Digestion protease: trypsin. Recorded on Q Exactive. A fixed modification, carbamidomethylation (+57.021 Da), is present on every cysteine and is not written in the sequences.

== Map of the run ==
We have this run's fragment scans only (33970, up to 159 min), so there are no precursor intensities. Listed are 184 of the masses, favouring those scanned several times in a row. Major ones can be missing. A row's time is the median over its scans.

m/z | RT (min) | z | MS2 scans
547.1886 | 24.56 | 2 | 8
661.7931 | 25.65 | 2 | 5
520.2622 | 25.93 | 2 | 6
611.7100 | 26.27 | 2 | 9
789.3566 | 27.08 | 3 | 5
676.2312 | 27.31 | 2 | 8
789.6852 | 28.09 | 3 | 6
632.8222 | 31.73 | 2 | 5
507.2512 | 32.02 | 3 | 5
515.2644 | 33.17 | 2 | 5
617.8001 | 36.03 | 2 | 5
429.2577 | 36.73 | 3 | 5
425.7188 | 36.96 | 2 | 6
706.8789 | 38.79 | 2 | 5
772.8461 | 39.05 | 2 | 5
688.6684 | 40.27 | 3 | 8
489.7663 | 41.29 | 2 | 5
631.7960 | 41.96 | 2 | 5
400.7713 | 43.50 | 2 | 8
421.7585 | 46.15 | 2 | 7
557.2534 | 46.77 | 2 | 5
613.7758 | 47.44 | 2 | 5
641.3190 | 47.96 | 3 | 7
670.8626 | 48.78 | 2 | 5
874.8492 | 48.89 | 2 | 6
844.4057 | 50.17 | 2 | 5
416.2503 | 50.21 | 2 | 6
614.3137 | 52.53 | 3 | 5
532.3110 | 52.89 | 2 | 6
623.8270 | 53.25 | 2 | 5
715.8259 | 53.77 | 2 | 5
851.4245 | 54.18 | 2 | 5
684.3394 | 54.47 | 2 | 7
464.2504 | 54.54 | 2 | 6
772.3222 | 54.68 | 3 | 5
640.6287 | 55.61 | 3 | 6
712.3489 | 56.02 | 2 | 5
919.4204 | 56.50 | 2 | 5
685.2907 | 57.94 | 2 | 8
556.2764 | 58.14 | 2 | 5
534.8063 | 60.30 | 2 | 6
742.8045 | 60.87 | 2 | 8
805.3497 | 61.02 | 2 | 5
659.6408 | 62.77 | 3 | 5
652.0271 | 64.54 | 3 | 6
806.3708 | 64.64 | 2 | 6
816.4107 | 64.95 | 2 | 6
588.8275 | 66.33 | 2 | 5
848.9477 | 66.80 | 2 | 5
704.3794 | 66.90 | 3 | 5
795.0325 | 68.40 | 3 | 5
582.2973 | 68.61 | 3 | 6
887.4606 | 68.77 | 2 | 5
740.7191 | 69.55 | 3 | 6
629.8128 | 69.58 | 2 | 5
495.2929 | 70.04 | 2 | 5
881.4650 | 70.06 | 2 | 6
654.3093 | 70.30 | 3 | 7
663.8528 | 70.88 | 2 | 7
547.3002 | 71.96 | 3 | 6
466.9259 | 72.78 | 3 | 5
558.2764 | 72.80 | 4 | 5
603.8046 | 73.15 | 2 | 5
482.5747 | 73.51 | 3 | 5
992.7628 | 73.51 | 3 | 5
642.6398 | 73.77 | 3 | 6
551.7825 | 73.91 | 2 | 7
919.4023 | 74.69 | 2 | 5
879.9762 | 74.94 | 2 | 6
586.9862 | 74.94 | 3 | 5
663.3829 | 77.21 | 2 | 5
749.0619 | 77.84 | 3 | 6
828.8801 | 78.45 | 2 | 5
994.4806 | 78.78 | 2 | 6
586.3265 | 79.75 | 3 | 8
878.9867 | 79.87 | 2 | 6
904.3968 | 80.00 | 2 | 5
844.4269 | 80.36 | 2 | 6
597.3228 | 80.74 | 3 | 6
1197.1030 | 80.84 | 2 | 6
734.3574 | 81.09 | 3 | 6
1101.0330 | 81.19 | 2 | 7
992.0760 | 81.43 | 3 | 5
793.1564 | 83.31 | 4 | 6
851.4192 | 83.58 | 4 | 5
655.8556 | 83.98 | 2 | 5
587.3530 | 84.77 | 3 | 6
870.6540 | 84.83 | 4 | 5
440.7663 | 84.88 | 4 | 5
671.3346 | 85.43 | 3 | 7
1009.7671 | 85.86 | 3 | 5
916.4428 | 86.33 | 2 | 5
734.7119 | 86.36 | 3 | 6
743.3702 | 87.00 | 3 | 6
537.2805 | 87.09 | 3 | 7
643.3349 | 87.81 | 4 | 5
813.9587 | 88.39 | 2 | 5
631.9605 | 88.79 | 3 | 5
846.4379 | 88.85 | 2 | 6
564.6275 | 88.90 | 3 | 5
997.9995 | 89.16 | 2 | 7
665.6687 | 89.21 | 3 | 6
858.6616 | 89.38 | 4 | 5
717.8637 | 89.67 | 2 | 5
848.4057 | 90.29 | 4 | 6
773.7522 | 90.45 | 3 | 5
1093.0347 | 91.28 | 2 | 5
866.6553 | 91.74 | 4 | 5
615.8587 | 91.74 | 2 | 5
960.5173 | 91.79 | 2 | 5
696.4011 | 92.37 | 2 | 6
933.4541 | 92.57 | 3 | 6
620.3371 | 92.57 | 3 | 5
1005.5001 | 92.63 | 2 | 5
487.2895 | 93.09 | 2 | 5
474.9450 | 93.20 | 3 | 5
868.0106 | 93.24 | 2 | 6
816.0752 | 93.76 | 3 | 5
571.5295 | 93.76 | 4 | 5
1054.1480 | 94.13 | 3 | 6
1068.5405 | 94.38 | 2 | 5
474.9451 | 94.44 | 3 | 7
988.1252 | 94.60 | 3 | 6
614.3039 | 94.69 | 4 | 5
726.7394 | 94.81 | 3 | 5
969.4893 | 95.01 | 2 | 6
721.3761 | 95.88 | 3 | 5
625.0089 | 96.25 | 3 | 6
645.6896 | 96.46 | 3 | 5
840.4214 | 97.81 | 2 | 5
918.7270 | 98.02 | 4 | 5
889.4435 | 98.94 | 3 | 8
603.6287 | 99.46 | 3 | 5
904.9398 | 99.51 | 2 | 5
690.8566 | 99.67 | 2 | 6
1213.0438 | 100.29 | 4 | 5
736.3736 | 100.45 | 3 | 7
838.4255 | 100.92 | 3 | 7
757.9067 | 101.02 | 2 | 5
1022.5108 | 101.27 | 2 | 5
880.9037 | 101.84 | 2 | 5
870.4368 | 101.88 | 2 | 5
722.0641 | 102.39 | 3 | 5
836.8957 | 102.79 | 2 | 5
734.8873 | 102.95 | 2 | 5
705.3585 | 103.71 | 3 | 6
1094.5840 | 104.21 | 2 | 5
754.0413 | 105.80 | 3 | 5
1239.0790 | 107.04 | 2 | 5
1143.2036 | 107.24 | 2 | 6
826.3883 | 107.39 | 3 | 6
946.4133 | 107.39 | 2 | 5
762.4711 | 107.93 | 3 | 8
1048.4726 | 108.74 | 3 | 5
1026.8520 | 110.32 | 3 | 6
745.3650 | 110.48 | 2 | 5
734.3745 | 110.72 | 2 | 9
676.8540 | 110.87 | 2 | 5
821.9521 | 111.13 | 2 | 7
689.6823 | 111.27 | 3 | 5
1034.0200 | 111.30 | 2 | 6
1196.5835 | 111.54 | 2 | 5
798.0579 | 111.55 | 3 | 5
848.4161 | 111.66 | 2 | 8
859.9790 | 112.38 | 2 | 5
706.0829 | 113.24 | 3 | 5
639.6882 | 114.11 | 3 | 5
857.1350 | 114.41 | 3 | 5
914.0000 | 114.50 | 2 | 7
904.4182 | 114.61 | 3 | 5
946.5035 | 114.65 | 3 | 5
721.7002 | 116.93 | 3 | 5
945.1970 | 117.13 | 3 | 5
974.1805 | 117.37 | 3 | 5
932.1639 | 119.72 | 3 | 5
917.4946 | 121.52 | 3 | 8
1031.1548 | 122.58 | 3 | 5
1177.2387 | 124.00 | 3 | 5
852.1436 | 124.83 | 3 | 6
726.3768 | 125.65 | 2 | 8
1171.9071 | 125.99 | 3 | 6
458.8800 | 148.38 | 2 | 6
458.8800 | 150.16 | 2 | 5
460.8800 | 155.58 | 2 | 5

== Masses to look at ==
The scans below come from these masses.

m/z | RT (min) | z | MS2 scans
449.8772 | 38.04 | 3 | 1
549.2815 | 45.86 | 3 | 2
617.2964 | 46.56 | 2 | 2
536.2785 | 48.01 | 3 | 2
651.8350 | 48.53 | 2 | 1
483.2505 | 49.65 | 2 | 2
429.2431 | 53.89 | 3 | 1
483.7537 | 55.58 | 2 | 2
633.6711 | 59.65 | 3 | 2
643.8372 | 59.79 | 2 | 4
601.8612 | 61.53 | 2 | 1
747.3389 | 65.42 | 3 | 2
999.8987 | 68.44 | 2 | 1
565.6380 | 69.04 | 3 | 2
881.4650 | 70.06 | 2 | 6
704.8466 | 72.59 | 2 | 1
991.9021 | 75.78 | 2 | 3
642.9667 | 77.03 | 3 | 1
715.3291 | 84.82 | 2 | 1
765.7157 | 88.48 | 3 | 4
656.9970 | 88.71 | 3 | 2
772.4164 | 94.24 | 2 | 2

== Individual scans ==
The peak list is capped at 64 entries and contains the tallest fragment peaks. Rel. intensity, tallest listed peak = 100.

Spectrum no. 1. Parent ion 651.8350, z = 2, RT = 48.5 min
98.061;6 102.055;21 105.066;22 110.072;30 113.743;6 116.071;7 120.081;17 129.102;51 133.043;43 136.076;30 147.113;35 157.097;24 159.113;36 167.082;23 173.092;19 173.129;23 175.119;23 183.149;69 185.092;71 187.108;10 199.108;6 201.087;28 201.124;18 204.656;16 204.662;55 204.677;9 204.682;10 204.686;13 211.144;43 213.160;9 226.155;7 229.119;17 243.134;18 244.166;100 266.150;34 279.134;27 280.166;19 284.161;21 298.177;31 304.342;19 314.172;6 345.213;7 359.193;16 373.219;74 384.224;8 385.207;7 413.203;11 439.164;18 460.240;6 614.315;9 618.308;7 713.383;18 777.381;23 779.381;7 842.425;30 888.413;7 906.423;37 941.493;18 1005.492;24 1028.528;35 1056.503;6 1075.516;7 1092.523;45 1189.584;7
Peptide: LPSVEVM[+15.9949]EGTPK, 99%
Identified fragments: Imm-E at 102.055, y1-H2O at 129.102, y1 at 147.113, a2 at 183.149, b2 at 211.144, y2-H2O at 226.155, y2 at 244.166, internal PSV-H2O at 266.150, b3-H2O at 280.166, internal PSV at 284.161, b3 at 298.177, y3 at 345.213, y4-H2O at 384.224, y4-NH3 at 385.207, internal PSVE at 413.203, y6-CH4SO at 614.315, y7-CH4SO at 713.383, y7 at 777.381, y8-CH4SO at 842.425, y8-H2O at 888.413, y8 at 906.423, y9-CH4SO at 941.493, y9 at 1005.492, y10-CH4SO at 1028.528, y10 at 1092.523, y11 at 1189.584

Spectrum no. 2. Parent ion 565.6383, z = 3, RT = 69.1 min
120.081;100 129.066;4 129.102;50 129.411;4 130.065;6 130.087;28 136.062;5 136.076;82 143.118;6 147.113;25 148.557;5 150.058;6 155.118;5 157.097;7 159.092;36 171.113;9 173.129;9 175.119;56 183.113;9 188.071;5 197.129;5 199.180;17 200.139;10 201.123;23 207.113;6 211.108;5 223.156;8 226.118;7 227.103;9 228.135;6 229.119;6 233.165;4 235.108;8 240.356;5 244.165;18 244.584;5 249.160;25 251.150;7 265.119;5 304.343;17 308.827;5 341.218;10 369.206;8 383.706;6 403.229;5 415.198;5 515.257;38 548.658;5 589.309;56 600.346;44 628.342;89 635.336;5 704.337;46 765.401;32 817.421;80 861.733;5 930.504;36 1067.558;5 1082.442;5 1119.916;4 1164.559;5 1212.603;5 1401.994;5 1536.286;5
Peptide: RTEQLHIIDWVER, 99%
Identified fragments: Imm-W at 159.092, y1 at 175.119, internal ID-CO at 201.123, internal LH-CO at 223.156, internal ID at 229.119, internal LH at 251.150, y3 at 403.229, internal IDW at 415.198, b4 at 515.257, y4 at 589.309, a5 at 600.346, b5 at 628.342, y5 at 704.337, b6 at 765.401, y6 at 817.421, y7 at 930.504, y8 at 1067.558

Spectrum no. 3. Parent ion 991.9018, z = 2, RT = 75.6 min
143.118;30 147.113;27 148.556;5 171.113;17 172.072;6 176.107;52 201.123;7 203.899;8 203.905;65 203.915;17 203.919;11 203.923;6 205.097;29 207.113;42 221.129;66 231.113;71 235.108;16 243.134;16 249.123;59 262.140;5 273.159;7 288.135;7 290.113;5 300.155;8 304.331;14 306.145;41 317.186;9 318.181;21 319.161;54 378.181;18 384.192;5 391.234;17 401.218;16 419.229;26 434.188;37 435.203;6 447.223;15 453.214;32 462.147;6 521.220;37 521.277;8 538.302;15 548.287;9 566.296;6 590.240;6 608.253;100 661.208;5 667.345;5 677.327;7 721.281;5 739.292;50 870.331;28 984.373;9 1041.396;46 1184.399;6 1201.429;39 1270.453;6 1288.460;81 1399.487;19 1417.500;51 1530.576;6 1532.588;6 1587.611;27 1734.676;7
Peptide: FTFGLESCGNMMSSN[+0.9840]GDK, 99%
Identified fragments: internal GL-CO at 143.118, y1 at 147.113, internal GL at 171.113, internal GN at 172.072, internal FG at 205.097, a2 at 221.129, b2-H2O at 231.113, internal LE at 243.134, b2 at 249.123, y2 at 262.140, internal TFG-H2O at 288.135, internal GLE at 300.155, internal TFG at 306.145, internal FGL at 318.181, y3 at 319.161, b3-H2O at 378.181, internal TFGL at 419.229, y4 at 434.188, b4-H2O at 435.203, internal FGLE at 447.223, b4 at 453.214, y5 at 521.220, a5 at 538.302, b5-H2O at 548.287, b5 at 566.296, y6-H2O at 590.240, y6 at 608.253, b6-H2O at 677.327, y7-H2O at 721.281, y7 at 739.292, y8 at 870.331, y9 at 984.373, y10 at 1041.396, y11-NH3 at 1184.399, y11 at 1201.429, y12-H2O at 1270.453, y12 at 1288.460, y13-H2O at 1399.487, y13 at 1417.500, y14 at 1530.576, b14-NH3 at 1532.588, y15 at 1587.611, y16 at 1734.676

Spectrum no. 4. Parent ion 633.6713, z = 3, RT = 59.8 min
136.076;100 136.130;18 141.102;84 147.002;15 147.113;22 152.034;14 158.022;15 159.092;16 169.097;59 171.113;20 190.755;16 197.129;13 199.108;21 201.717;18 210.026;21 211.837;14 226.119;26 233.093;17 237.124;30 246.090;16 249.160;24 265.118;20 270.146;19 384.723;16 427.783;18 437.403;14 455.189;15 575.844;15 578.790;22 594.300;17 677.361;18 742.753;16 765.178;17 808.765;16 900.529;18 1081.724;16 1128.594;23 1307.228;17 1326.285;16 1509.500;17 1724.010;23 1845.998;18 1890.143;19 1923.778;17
Peptide: APTYLPQNDLRVPTGEK, 50%
Identified fragments: Imm-Y at 136.076, a2 at 141.102, y1 at 147.113, b2 at 169.097, b3 at 270.146, y7-H2O(2+) at 384.723, internal PQND at 455.189, y12(2+) at 677.361, y10 at 1128.594

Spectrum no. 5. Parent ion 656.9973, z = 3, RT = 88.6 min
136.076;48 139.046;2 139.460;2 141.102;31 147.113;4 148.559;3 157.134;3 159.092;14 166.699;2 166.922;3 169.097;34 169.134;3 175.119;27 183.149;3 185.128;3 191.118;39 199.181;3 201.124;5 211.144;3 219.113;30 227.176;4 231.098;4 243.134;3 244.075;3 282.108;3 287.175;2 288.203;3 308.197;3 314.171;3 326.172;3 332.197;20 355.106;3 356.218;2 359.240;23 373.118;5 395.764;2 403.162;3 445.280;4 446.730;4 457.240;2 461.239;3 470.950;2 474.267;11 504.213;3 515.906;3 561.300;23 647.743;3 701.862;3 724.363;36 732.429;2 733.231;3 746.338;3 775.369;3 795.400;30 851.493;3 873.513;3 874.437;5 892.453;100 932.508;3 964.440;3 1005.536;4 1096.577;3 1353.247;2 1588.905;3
Peptide: AFLLECTELPAYSDAIR, 75%
Identified fragments: Imm-Y at 136.076, internal PA-CO at 141.102, internal AI-CO at 157.134, internal PA at 169.097, y1 at 175.119, internal LP-CO at 183.149, internal AI at 185.128, a2 at 191.118, internal LL-CO at 199.181, internal LP at 211.144, b2 at 219.113, internal LL at 227.176, internal TE at 231.098, internal LE at 243.134, y2 at 288.203, b3 at 332.197, internal LLE at 356.218, y3 at 359.240, internal LEC at 403.162, b4 at 445.280, y8(2+) at 446.730, y4-NH3 at 457.240, y4 at 474.267, internal LECT at 504.213, y5 at 561.300, y6 at 724.363, y7 at 795.400, y8-H2O at 874.437, y8 at 892.453, b8 at 964.440, y9 at 1005.536

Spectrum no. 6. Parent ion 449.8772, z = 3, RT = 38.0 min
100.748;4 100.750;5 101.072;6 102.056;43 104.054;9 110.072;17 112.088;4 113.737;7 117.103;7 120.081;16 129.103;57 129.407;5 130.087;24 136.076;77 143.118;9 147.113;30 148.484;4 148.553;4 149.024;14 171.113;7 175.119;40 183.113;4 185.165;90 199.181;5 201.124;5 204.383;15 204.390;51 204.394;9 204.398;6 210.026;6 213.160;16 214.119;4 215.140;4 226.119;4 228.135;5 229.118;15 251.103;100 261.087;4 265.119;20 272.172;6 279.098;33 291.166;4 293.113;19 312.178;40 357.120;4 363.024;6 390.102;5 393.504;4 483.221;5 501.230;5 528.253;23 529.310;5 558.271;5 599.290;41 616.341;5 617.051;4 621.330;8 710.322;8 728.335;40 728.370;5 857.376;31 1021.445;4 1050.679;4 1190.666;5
Peptide: VLDYEEASEHR, 99%
Identified fragments: Imm-E at 102.056, Imm-H at 110.072, Imm-R-NH3 at 112.088, Imm-Y at 136.076, y1 at 175.119, a2 at 185.165, b2 at 213.160, y2 at 312.178, y4 at 528.253, y5 at 599.290, y6-H2O at 710.322, y6 at 728.335, y7 at 857.376

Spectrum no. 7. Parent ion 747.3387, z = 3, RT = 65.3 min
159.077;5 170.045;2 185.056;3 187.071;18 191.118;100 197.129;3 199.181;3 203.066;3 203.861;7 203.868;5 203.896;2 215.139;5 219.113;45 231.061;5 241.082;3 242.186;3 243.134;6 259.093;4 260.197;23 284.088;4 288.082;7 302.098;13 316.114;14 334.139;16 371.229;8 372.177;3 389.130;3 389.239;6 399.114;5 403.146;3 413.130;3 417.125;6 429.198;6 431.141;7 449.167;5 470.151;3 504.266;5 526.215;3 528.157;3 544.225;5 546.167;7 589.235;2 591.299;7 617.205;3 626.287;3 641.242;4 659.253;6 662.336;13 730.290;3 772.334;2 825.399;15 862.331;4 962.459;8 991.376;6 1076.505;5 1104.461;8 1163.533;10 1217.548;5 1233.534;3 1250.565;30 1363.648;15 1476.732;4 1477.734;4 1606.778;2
Peptide: FADDGEELLSSNHYASDEIK, 99%
Identified fragments: internal AS at 159.077, internal SD-H2O at 185.056, internal AD at 187.071, a2 at 191.118, internal SD at 203.066, internal EL-CO at 215.139, b2 at 219.113, internal DD at 231.061, internal EE-H2O at 241.082, y2-H2O at 242.186, internal EL at 243.134, internal EE at 259.093, y2 at 260.197, internal DDG at 288.082, internal ADD at 302.098, internal GEE at 316.114, b3 at 334.139, y3-H2O at 371.229, internal EEL at 372.177, y3 at 389.239, internal ASDE at 403.146, internal DDGE at 417.125, internal GEEL at 429.198, internal DGEE at 431.141, b4 at 449.167, y4 at 504.266, y5 at 591.299, y6 at 662.336, y7 at 825.399, y8 at 962.459, y9 at 1076.505, y10 at 1163.533, y11-NH3 at 1233.534, y11 at 1250.565, y12 at 1363.648, y13 at 1476.732, y13 M+1 at 1477.734

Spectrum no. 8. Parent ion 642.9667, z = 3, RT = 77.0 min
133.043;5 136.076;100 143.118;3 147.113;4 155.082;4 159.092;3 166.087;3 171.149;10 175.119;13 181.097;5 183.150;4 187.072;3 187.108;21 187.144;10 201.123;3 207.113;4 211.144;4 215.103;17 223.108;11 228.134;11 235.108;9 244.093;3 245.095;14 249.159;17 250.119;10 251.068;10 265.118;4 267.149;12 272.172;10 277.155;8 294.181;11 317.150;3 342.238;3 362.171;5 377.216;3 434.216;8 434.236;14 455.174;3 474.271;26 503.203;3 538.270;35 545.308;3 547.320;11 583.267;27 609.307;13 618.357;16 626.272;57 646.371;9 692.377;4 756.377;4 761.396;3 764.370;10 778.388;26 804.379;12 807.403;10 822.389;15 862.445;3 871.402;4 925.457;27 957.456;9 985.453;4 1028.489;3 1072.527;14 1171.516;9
Peptide: NYRPGFSYADFAPM[+15.9949]FK, 99%
Identified fragments: Imm-Y at 136.076, y1 at 147.113, a2 at 250.119, y2-NH3 at 277.155, y2 at 294.181, y3-CH4SO at 377.216, b3 at 434.216, y4-CH4SO at 474.271, y4 at 538.270, y5-CH4SO at 545.308, y5 at 609.307, y6-CH4SO at 692.377, y6 at 756.377, b7-H2O at 804.379, y7-CH4SO at 807.403, b7 at 822.389, y7 at 871.402, a8 at 957.456, b8 at 985.453, b10 at 1171.516

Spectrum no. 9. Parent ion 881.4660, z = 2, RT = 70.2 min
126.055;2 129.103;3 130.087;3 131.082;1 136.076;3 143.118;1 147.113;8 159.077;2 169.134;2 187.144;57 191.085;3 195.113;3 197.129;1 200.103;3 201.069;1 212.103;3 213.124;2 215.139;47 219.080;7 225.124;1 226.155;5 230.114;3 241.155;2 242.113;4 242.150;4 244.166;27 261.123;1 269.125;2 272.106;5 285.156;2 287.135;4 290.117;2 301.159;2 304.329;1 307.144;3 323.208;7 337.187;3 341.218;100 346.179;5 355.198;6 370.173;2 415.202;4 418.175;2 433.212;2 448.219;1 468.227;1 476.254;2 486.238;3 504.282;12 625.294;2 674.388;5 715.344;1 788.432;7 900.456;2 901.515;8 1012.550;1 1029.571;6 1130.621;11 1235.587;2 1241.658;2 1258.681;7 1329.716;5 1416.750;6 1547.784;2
Peptide: unidentified

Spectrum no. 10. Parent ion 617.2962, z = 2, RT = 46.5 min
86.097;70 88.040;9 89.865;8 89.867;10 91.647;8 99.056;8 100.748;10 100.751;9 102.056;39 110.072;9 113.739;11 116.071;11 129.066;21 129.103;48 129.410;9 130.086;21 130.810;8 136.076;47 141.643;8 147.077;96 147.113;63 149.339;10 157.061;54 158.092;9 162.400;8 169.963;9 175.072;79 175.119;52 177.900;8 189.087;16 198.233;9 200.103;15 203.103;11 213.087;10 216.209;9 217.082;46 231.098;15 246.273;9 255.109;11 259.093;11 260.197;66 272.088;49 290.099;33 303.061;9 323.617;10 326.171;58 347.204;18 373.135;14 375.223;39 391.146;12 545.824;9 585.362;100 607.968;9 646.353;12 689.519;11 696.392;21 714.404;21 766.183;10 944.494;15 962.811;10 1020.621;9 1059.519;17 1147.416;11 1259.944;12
Peptide: SSDTEEPIDLK, 99%
Identified fragments: Imm-L/I at 86.097, Imm-D at 88.040, Imm-E at 102.056, y1-H2O at 129.103, y1-NH3 at 130.086, a2 at 147.077, y1 at 147.113, b2-H2O at 157.061, b2 at 175.072, internal DT-CO at 189.087, internal TE-CO at 203.103, internal TE-H2O at 213.087, internal DT at 217.082, internal TE at 231.098, internal EE at 259.093, y2 at 260.197, b3-H2O at 272.088, b3 at 290.099, internal PID at 326.171, b4-H2O at 373.135, y3 at 375.223, b4 at 391.146, y5 at 585.362, y6-H2O at 696.392, y6 at 714.404, y8 at 944.494, y9 at 1059.519

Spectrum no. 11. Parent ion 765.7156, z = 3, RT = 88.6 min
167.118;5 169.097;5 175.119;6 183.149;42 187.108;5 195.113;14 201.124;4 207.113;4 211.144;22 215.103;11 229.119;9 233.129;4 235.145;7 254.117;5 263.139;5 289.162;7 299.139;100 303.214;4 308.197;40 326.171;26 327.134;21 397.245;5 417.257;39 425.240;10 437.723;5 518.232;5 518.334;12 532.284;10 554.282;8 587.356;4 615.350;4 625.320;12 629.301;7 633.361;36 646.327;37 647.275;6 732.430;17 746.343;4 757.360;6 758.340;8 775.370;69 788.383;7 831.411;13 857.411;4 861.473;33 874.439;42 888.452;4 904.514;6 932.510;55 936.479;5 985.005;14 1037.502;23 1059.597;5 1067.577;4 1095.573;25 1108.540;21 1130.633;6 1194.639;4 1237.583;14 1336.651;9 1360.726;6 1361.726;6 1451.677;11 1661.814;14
Peptide: YYPPLPIDVEAYVENDNRK, 99%
Identified fragments: internal PP-CO at 167.118, internal PL-CO at 183.149, internal DV-CO at 187.108, internal PP at 195.113, internal ID-CO at 201.124, internal PL at 211.144, internal DV at 215.103, internal ID at 229.119, internal YV-CO at 235.145, internal YV at 263.139, a2 at 299.139, y2 at 303.214, internal PPL at 308.197, internal PID at 326.171, b2 at 327.134, y3 at 417.257, internal PIDV at 425.240, y7(2+) at 437.723, internal PPLPI at 518.334, y4 at 532.284, internal PIDVE at 554.282, internal PIDVEA at 625.320, y5-NH3 at 629.301, internal PPLPID at 633.361, y5 at 646.327, y6-H2O at 757.360, y6-NH3 at 758.340, y6 at 775.370, y14(2+) at 831.411, y7-NH3 at 857.411, y7 at 874.439, y16(2+) at 936.479, y17(2+) at 985.005, y8 at 1037.502, y9 at 1108.540, y10 at 1237.583, y11 at 1336.651, y12 at 1451.677, y14 at 1661.814

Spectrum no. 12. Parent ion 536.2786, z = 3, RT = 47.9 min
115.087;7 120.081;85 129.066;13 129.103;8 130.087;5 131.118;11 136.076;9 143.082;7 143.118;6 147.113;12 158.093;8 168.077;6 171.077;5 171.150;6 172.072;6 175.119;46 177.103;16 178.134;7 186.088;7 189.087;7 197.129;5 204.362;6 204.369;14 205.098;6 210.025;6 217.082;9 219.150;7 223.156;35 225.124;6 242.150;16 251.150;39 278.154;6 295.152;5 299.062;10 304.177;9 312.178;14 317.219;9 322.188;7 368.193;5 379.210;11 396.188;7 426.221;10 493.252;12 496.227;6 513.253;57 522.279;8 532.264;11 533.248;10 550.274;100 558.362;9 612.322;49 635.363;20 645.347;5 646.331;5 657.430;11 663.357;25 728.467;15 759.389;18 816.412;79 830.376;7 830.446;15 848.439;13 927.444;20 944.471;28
Peptide: HLAGNGLQGFVSNHR, 99%
Identified fragments: Imm-F at 120.081, internal AG at 129.066, y1-NH3 at 158.093, internal GN at 172.072, y1 at 175.119, internal GF-CO at 177.103, internal QG at 186.088, internal GF at 205.098, a2 at 223.156, internal LQ at 242.150, b2 at 251.150, y2-NH3 at 295.152, b3-H2O at 304.177, y2 at 312.178, b3 at 322.188, b4 at 379.210, y3 at 426.221, b5 at 493.252, y4-NH3 at 496.227, y4 at 513.253, a6 at 522.279, b6-H2O at 532.264, b6-NH3 at 533.248, b6 at 550.274, y5 at 612.322, a7 at 635.363, b7-H2O at 645.347, b7-NH3 at 646.331, b7 at 663.357, y6 at 759.389, y7 at 816.412, b9 at 848.439, y8-NH3 at 927.444, y8 at 944.471

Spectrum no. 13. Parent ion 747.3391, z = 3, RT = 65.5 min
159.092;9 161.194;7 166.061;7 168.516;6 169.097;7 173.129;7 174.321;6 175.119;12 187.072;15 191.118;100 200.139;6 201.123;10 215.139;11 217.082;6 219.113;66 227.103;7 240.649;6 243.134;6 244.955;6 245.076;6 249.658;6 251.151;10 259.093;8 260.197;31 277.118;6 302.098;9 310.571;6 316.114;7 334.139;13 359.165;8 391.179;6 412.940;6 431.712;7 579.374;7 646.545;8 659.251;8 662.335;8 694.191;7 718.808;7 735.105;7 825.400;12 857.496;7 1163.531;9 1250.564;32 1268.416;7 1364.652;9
Same precursor as scan 7 and at about the same time. The peaks in common include scan 7's b2, b3, y2, y6, y7, y10 and y11.
Peptide: FADDGEELLSSNHYASDEIK, 90%
Identified fragments: internal LS-CO at 173.129, internal AD at 187.072, a2 at 191.118, internal LS at 201.123, internal EL-CO at 215.139, internal DE-CO at 217.082, b2 at 219.113, internal EL at 243.134, internal DE at 245.076, internal EE at 259.093, y2 at 260.197, internal ADD at 302.098, internal GEE at 316.114, b3 at 334.139, y6 at 662.335, y7 at 825.400, y10 at 1163.531, y11 at 1250.564

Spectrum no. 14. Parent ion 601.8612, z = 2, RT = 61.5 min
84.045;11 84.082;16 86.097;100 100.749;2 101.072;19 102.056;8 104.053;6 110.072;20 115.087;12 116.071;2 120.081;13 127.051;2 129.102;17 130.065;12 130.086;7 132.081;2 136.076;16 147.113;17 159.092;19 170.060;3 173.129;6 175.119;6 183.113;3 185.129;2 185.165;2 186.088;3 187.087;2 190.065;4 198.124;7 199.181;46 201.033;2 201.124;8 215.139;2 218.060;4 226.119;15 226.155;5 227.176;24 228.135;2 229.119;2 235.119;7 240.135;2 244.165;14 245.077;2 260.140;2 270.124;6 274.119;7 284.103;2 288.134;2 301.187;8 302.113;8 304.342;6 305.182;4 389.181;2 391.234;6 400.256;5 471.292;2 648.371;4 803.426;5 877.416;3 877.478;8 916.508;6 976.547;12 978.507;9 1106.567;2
Peptide: IIVTQGTVFPK, 99%
Identified fragments: Imm-Q-NH3 at 84.045, Imm-K-NH3 at 84.082, Imm-L/I at 86.097, Imm-Q at 101.072, Imm-F at 120.081, y1-H2O at 129.102, y1-NH3 at 130.086, y1 at 147.113, internal VT-CO at 173.129, internal VT-H2O at 183.113, internal QG at 186.088, a2 at 199.181, internal VT at 201.124, y2-H2O at 226.155, b2 at 227.176, y2 at 244.165, y3 at 391.234, y6 at 648.371, y8 at 877.478, y9 at 976.547

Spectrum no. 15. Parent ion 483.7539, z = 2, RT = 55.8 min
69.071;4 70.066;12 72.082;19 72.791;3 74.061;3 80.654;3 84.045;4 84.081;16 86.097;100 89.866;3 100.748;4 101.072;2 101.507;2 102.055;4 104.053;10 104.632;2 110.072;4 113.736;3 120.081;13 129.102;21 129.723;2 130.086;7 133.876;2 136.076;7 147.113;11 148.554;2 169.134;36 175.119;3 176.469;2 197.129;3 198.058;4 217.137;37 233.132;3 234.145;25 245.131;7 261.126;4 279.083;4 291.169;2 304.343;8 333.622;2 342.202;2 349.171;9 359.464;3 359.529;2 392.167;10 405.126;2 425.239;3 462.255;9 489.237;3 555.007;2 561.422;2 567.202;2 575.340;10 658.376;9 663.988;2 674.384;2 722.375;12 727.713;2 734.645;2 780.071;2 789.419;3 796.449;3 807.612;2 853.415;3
Peptide: IMM[+15.9949]ILDSK, 99%
Identified fragments: Imm-K-NH3 at 84.081, Imm-L/I at 86.097, Imm-M at 104.053, y1-H2O at 129.102, y1-NH3 at 130.086, y1 at 147.113, a2 at 217.137, internal M[+15.9949]I-CO at 233.132, y2 at 234.145, b2 at 245.131, internal M[+15.9949]I at 261.126, internal MM[+15.9949] at 279.083, internal ILD at 342.202, y3 at 349.171, b3 at 392.167, y4 at 462.255, internal M[+15.9949]ILD at 489.237, y5 at 575.340, y6-CH4SO at 658.376, y6 at 722.375, y7-CH4SO at 789.419, y7 at 853.415

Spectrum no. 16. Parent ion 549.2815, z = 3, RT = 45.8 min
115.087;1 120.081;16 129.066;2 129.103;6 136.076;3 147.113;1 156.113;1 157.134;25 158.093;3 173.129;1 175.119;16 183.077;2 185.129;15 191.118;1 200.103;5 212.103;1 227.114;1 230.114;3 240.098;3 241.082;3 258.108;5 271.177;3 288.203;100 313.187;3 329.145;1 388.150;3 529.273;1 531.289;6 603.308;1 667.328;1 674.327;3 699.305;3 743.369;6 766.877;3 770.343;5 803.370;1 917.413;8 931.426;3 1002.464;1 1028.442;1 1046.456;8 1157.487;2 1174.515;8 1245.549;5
Peptide: LAQEFASRPDQDIR, 99%
Identified fragments: Imm-F at 120.081, a2 at 157.134, y1-NH3 at 158.093, y1 at 175.119, b2 at 185.129, internal AQ at 200.103, internal QE-CO at 230.114, internal QE-H2O at 240.098, internal QE at 258.108, y2-NH3 at 271.177, y2 at 288.203, b3 at 313.187, internal AQE at 329.145, y9(2+) at 529.273, y4 at 531.289, y11(2+) at 667.328, y6 at 743.369, y13(2+) at 766.877

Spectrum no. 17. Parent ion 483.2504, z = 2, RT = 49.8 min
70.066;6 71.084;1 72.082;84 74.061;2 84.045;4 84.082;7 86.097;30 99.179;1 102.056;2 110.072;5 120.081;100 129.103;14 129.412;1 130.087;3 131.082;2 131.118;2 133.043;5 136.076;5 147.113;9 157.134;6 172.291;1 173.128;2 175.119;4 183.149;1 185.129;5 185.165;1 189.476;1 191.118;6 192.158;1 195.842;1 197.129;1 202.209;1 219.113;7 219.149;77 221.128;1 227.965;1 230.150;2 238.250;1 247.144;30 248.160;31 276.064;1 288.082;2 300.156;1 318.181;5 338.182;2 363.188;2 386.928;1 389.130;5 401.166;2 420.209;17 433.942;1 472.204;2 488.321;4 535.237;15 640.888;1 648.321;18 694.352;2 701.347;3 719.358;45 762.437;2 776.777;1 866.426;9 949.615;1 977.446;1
Peptide: VFALDGDTK, 99%
Identified fragments: Imm-V at 72.082, Imm-T at 74.061, Imm-K-NH3 at 84.082, Imm-L/I at 86.097, Imm-F at 120.081, y1-H2O at 129.103, y1-NH3 at 130.087, y1 at 147.113, internal AL-CO at 157.134, internal AL at 185.129, internal FA-CO at 191.118, internal FA at 219.113, a2 at 219.149, y2-H2O at 230.150, b2 at 247.144, y2 at 248.160, internal DGD at 288.082, internal ALD at 300.156, b3 at 318.181, y3 at 363.188, internal DGDT at 389.130, internal LDGD at 401.166, y4 at 420.209, y5 at 535.237, y6 at 648.321, y7-H2O at 701.347, y7 at 719.358, y8 at 866.426

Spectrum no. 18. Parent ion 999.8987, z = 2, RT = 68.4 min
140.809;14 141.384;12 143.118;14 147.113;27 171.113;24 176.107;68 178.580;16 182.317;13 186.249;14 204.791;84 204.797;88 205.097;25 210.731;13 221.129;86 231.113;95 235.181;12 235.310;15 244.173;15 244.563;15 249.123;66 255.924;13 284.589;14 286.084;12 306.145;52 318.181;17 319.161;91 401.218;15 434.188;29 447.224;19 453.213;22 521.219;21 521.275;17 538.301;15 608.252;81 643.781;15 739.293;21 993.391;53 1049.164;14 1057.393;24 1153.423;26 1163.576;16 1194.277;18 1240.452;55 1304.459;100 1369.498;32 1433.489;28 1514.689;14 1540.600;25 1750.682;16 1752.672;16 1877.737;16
Relative to scan 3, the neutral mass is about 15.99 Da heavier. Shared peaks include that scan's b2, b4, y1, y3, y4, y5, y6 and y7. Moved by the same mass: that scan's y10 to 1057.393, y12 to 1304.459, y13 to 1433.489, y16 to 1750.682.
Peptide: FTFGLESCGNM[+15.9949]MSSN[+0.9840]GDK, 95%
Identified fragments: internal GL-CO at 143.118, y1 at 147.113, internal GL at 171.113, internal FG at 205.097, a2 at 221.129, b2-H2O at 231.113, b2 at 249.123, internal TFG at 306.145, internal FGL at 318.181, y3 at 319.161, y4 at 434.188, internal FGLE at 447.224, b4 at 453.213, y5 at 521.219, y6 at 608.252, y7 at 739.293, y10-CH4SO at 993.391, y10 at 1057.393, y11-CH4SO at 1153.423, y12-CH4SO at 1240.452, y12 at 1304.459, y13-CH4SO at 1369.498, y13 at 1433.489, y16 at 1750.682

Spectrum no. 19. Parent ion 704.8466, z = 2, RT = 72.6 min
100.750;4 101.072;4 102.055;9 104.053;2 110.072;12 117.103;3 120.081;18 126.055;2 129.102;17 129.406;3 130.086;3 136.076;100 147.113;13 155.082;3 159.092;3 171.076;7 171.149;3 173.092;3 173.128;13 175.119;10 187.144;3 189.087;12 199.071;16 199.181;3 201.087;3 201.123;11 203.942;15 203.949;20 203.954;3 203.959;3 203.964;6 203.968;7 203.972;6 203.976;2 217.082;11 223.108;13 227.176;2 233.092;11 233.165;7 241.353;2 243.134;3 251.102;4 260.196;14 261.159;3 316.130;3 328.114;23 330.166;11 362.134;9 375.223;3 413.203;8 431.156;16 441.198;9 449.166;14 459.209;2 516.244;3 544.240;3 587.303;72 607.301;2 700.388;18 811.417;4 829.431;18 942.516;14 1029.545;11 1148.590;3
Peptide: ESYSIEIPDDLK, 99%
Identified fragments: a1 at 102.055, y1-H2O at 129.102, y1-NH3 at 130.086, Imm-Y at 136.076, y1 at 147.113, internal SI-CO at 173.128, a2 at 189.087, b2-H2O at 199.071, internal SI at 201.123, b2 at 217.082, internal SY-CO at 223.108, internal SY-H2O at 233.092, internal IE at 243.134, internal SY at 251.102, y2 at 260.196, internal PDD at 328.114, internal SIE at 330.166, b3-H2O at 362.134, y3 at 375.223, internal IPDD at 441.198, b4-H2O at 449.166, y5 at 587.303, y6 at 700.388, y7-H2O at 811.417, y7 at 829.431, y8 at 942.516, y9 at 1029.545

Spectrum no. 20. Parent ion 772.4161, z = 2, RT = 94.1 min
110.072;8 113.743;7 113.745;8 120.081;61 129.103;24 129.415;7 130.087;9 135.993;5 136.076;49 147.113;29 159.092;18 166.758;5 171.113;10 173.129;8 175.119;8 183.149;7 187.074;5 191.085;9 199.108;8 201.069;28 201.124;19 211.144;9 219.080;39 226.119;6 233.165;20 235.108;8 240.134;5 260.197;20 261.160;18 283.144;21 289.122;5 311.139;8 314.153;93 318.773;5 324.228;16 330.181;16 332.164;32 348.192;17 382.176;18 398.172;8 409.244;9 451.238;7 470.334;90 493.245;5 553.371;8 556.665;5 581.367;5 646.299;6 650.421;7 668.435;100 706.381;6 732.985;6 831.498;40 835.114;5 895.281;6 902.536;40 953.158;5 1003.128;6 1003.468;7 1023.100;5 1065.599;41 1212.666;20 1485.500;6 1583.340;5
Peptide: MSLFYAYPTPLLK, 99%
Identified fragments: Imm-F at 120.081, y1-H2O at 129.103, y1-NH3 at 130.087, Imm-Y at 136.076, y1 at 147.113, internal PT-CO at 171.113, internal SL-CO at 173.129, internal PL-CO at 183.149, a2 at 191.085, internal PT at 199.108, b2-H2O at 201.069, internal SL at 201.124, internal PL at 211.144, b2 at 219.080, internal LF-CO at 233.165, internal YA at 235.108, y2 at 260.197, internal LF at 261.160, internal FY-CO at 283.144, internal FY at 311.139, b3-H2O at 314.153, internal PLL at 324.228, internal SLF-H2O at 330.181, b3 at 332.164, internal SLF at 348.192, internal FYA at 382.176, internal YAY at 398.172, internal PTPL at 409.244, y4 at 470.334, y5-H2O at 553.371, y6-H2O at 650.421, y6 at 668.435, y7 at 831.498, y8 at 902.536, y9 at 1065.599, y10 at 1212.666

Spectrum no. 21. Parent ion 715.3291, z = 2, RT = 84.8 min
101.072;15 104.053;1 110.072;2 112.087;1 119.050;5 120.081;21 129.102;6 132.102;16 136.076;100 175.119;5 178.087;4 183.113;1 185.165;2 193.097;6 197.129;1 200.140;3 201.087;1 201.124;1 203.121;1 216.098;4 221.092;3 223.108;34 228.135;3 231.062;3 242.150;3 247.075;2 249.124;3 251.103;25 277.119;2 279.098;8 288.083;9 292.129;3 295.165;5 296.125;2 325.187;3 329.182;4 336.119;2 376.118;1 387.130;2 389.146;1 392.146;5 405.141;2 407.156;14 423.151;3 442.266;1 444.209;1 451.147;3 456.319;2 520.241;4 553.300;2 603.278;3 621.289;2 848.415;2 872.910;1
Peptide: none found

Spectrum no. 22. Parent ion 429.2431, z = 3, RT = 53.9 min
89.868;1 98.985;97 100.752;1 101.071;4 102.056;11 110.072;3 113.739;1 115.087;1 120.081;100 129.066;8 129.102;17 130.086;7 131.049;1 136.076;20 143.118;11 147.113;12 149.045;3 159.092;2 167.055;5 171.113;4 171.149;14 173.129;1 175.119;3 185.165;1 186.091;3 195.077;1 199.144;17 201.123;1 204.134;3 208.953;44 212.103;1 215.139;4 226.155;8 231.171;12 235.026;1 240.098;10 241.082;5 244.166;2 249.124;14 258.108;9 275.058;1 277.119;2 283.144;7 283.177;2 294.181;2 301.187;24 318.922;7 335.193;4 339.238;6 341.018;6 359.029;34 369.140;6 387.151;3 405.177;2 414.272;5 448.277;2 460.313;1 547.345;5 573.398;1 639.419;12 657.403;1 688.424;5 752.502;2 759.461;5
Peptide: FEQEIPKLPGK, 99%
Identified fragments: Imm-Q at 101.071, Imm-E at 102.056, Imm-F at 120.081, y1-H2O at 129.102, y1-NH3 at 130.086, y1 at 147.113, y2 at 204.134, a2 at 249.124, b2 at 277.119, y3-H2O at 283.177, y3 at 301.187, internal IPK at 339.238, internal EQE-H2O at 369.140, internal EQE at 387.151, b3 at 405.177, y4 at 414.272, y6 at 639.419, y7 at 752.502

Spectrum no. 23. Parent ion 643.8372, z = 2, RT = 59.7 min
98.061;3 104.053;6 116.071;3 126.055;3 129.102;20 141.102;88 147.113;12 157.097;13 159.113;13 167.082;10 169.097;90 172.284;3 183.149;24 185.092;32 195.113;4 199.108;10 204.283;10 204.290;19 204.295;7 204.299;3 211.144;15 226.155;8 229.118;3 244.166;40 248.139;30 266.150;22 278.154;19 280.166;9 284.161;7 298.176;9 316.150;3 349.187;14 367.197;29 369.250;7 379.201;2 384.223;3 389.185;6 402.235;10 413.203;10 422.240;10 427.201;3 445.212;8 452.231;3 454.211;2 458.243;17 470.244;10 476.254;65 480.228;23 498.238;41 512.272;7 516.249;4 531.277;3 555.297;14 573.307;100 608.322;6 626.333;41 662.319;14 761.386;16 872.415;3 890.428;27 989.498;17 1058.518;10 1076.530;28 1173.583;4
Against scan 1, the neutral mass is about 16.00 Da lighter. Shared peaks include scan 1's b2, b3, y1 and y2. Moved by the same mass: scan 1's y7 to 761.386, y8 to 890.428, y9 to 989.498, y10 to 1076.530, y11 to 1173.583.
Peptide: LPSVEVMEGTPK, 99%
Identified fragments: Imm-M at 104.053, y1-H2O at 129.102, y1 at 147.113, a2 at 183.149, b2 at 211.144, y2-H2O at 226.155, y2 at 244.166, internal PSV-H2O at 266.150, b3-H2O at 280.166, internal PSV at 284.161, b3 at 298.176, internal SVE at 316.150, y4-H2O at 384.223, y4 at 402.235, internal PSVE at 413.203, internal PSVEV at 512.272, y5 at 531.277, y6 at 662.319, y7 at 761.386, y8-H2O at 872.415, y8 at 890.428, y9 at 989.498, y10-H2O at 1058.518, y10 at 1076.530, y11 at 1173.583

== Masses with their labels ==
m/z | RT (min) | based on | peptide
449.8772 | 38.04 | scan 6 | VLDYEEASEHR
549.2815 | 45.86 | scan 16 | LAQEFASRPDQDIR
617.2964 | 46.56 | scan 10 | SSDTEEPIDLK
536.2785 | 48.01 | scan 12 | HLAGNGLQGFVSNHR
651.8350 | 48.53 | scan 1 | LPSVEVM[+15.9949]EGTPK
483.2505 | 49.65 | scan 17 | VFALDGDTK
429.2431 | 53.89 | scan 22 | FEQEIPKLPGK
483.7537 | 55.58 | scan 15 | IMM[+15.9949]ILDSK
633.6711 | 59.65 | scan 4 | APTYLPQNDLRVPTGEK (uncertain)
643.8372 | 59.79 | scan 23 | LPSVEVMEGTPK
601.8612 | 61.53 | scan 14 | IIVTQGTVFPK
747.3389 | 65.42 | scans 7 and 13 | FADDGEELLSSNHYASDEIK
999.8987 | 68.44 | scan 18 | FTFGLESCGNM[+15.9949]MSSN[+0.9840]GDK
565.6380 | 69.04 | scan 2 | RTEQLHIIDWVER
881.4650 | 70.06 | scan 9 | unknown
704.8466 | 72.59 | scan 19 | ESYSIEIPDDLK
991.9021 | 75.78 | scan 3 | FTFGLESCGNMMSSN[+0.9840]GDK
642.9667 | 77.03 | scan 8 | NYRPGFSYADFAPM[+15.9949]FK
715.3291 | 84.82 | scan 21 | unknown
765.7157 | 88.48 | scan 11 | YYPPLPIDVEAYVENDNRK
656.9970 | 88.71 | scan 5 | AFLLECTELPAYSDAIR (uncertain)
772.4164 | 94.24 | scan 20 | MSLFYAYPTPLLK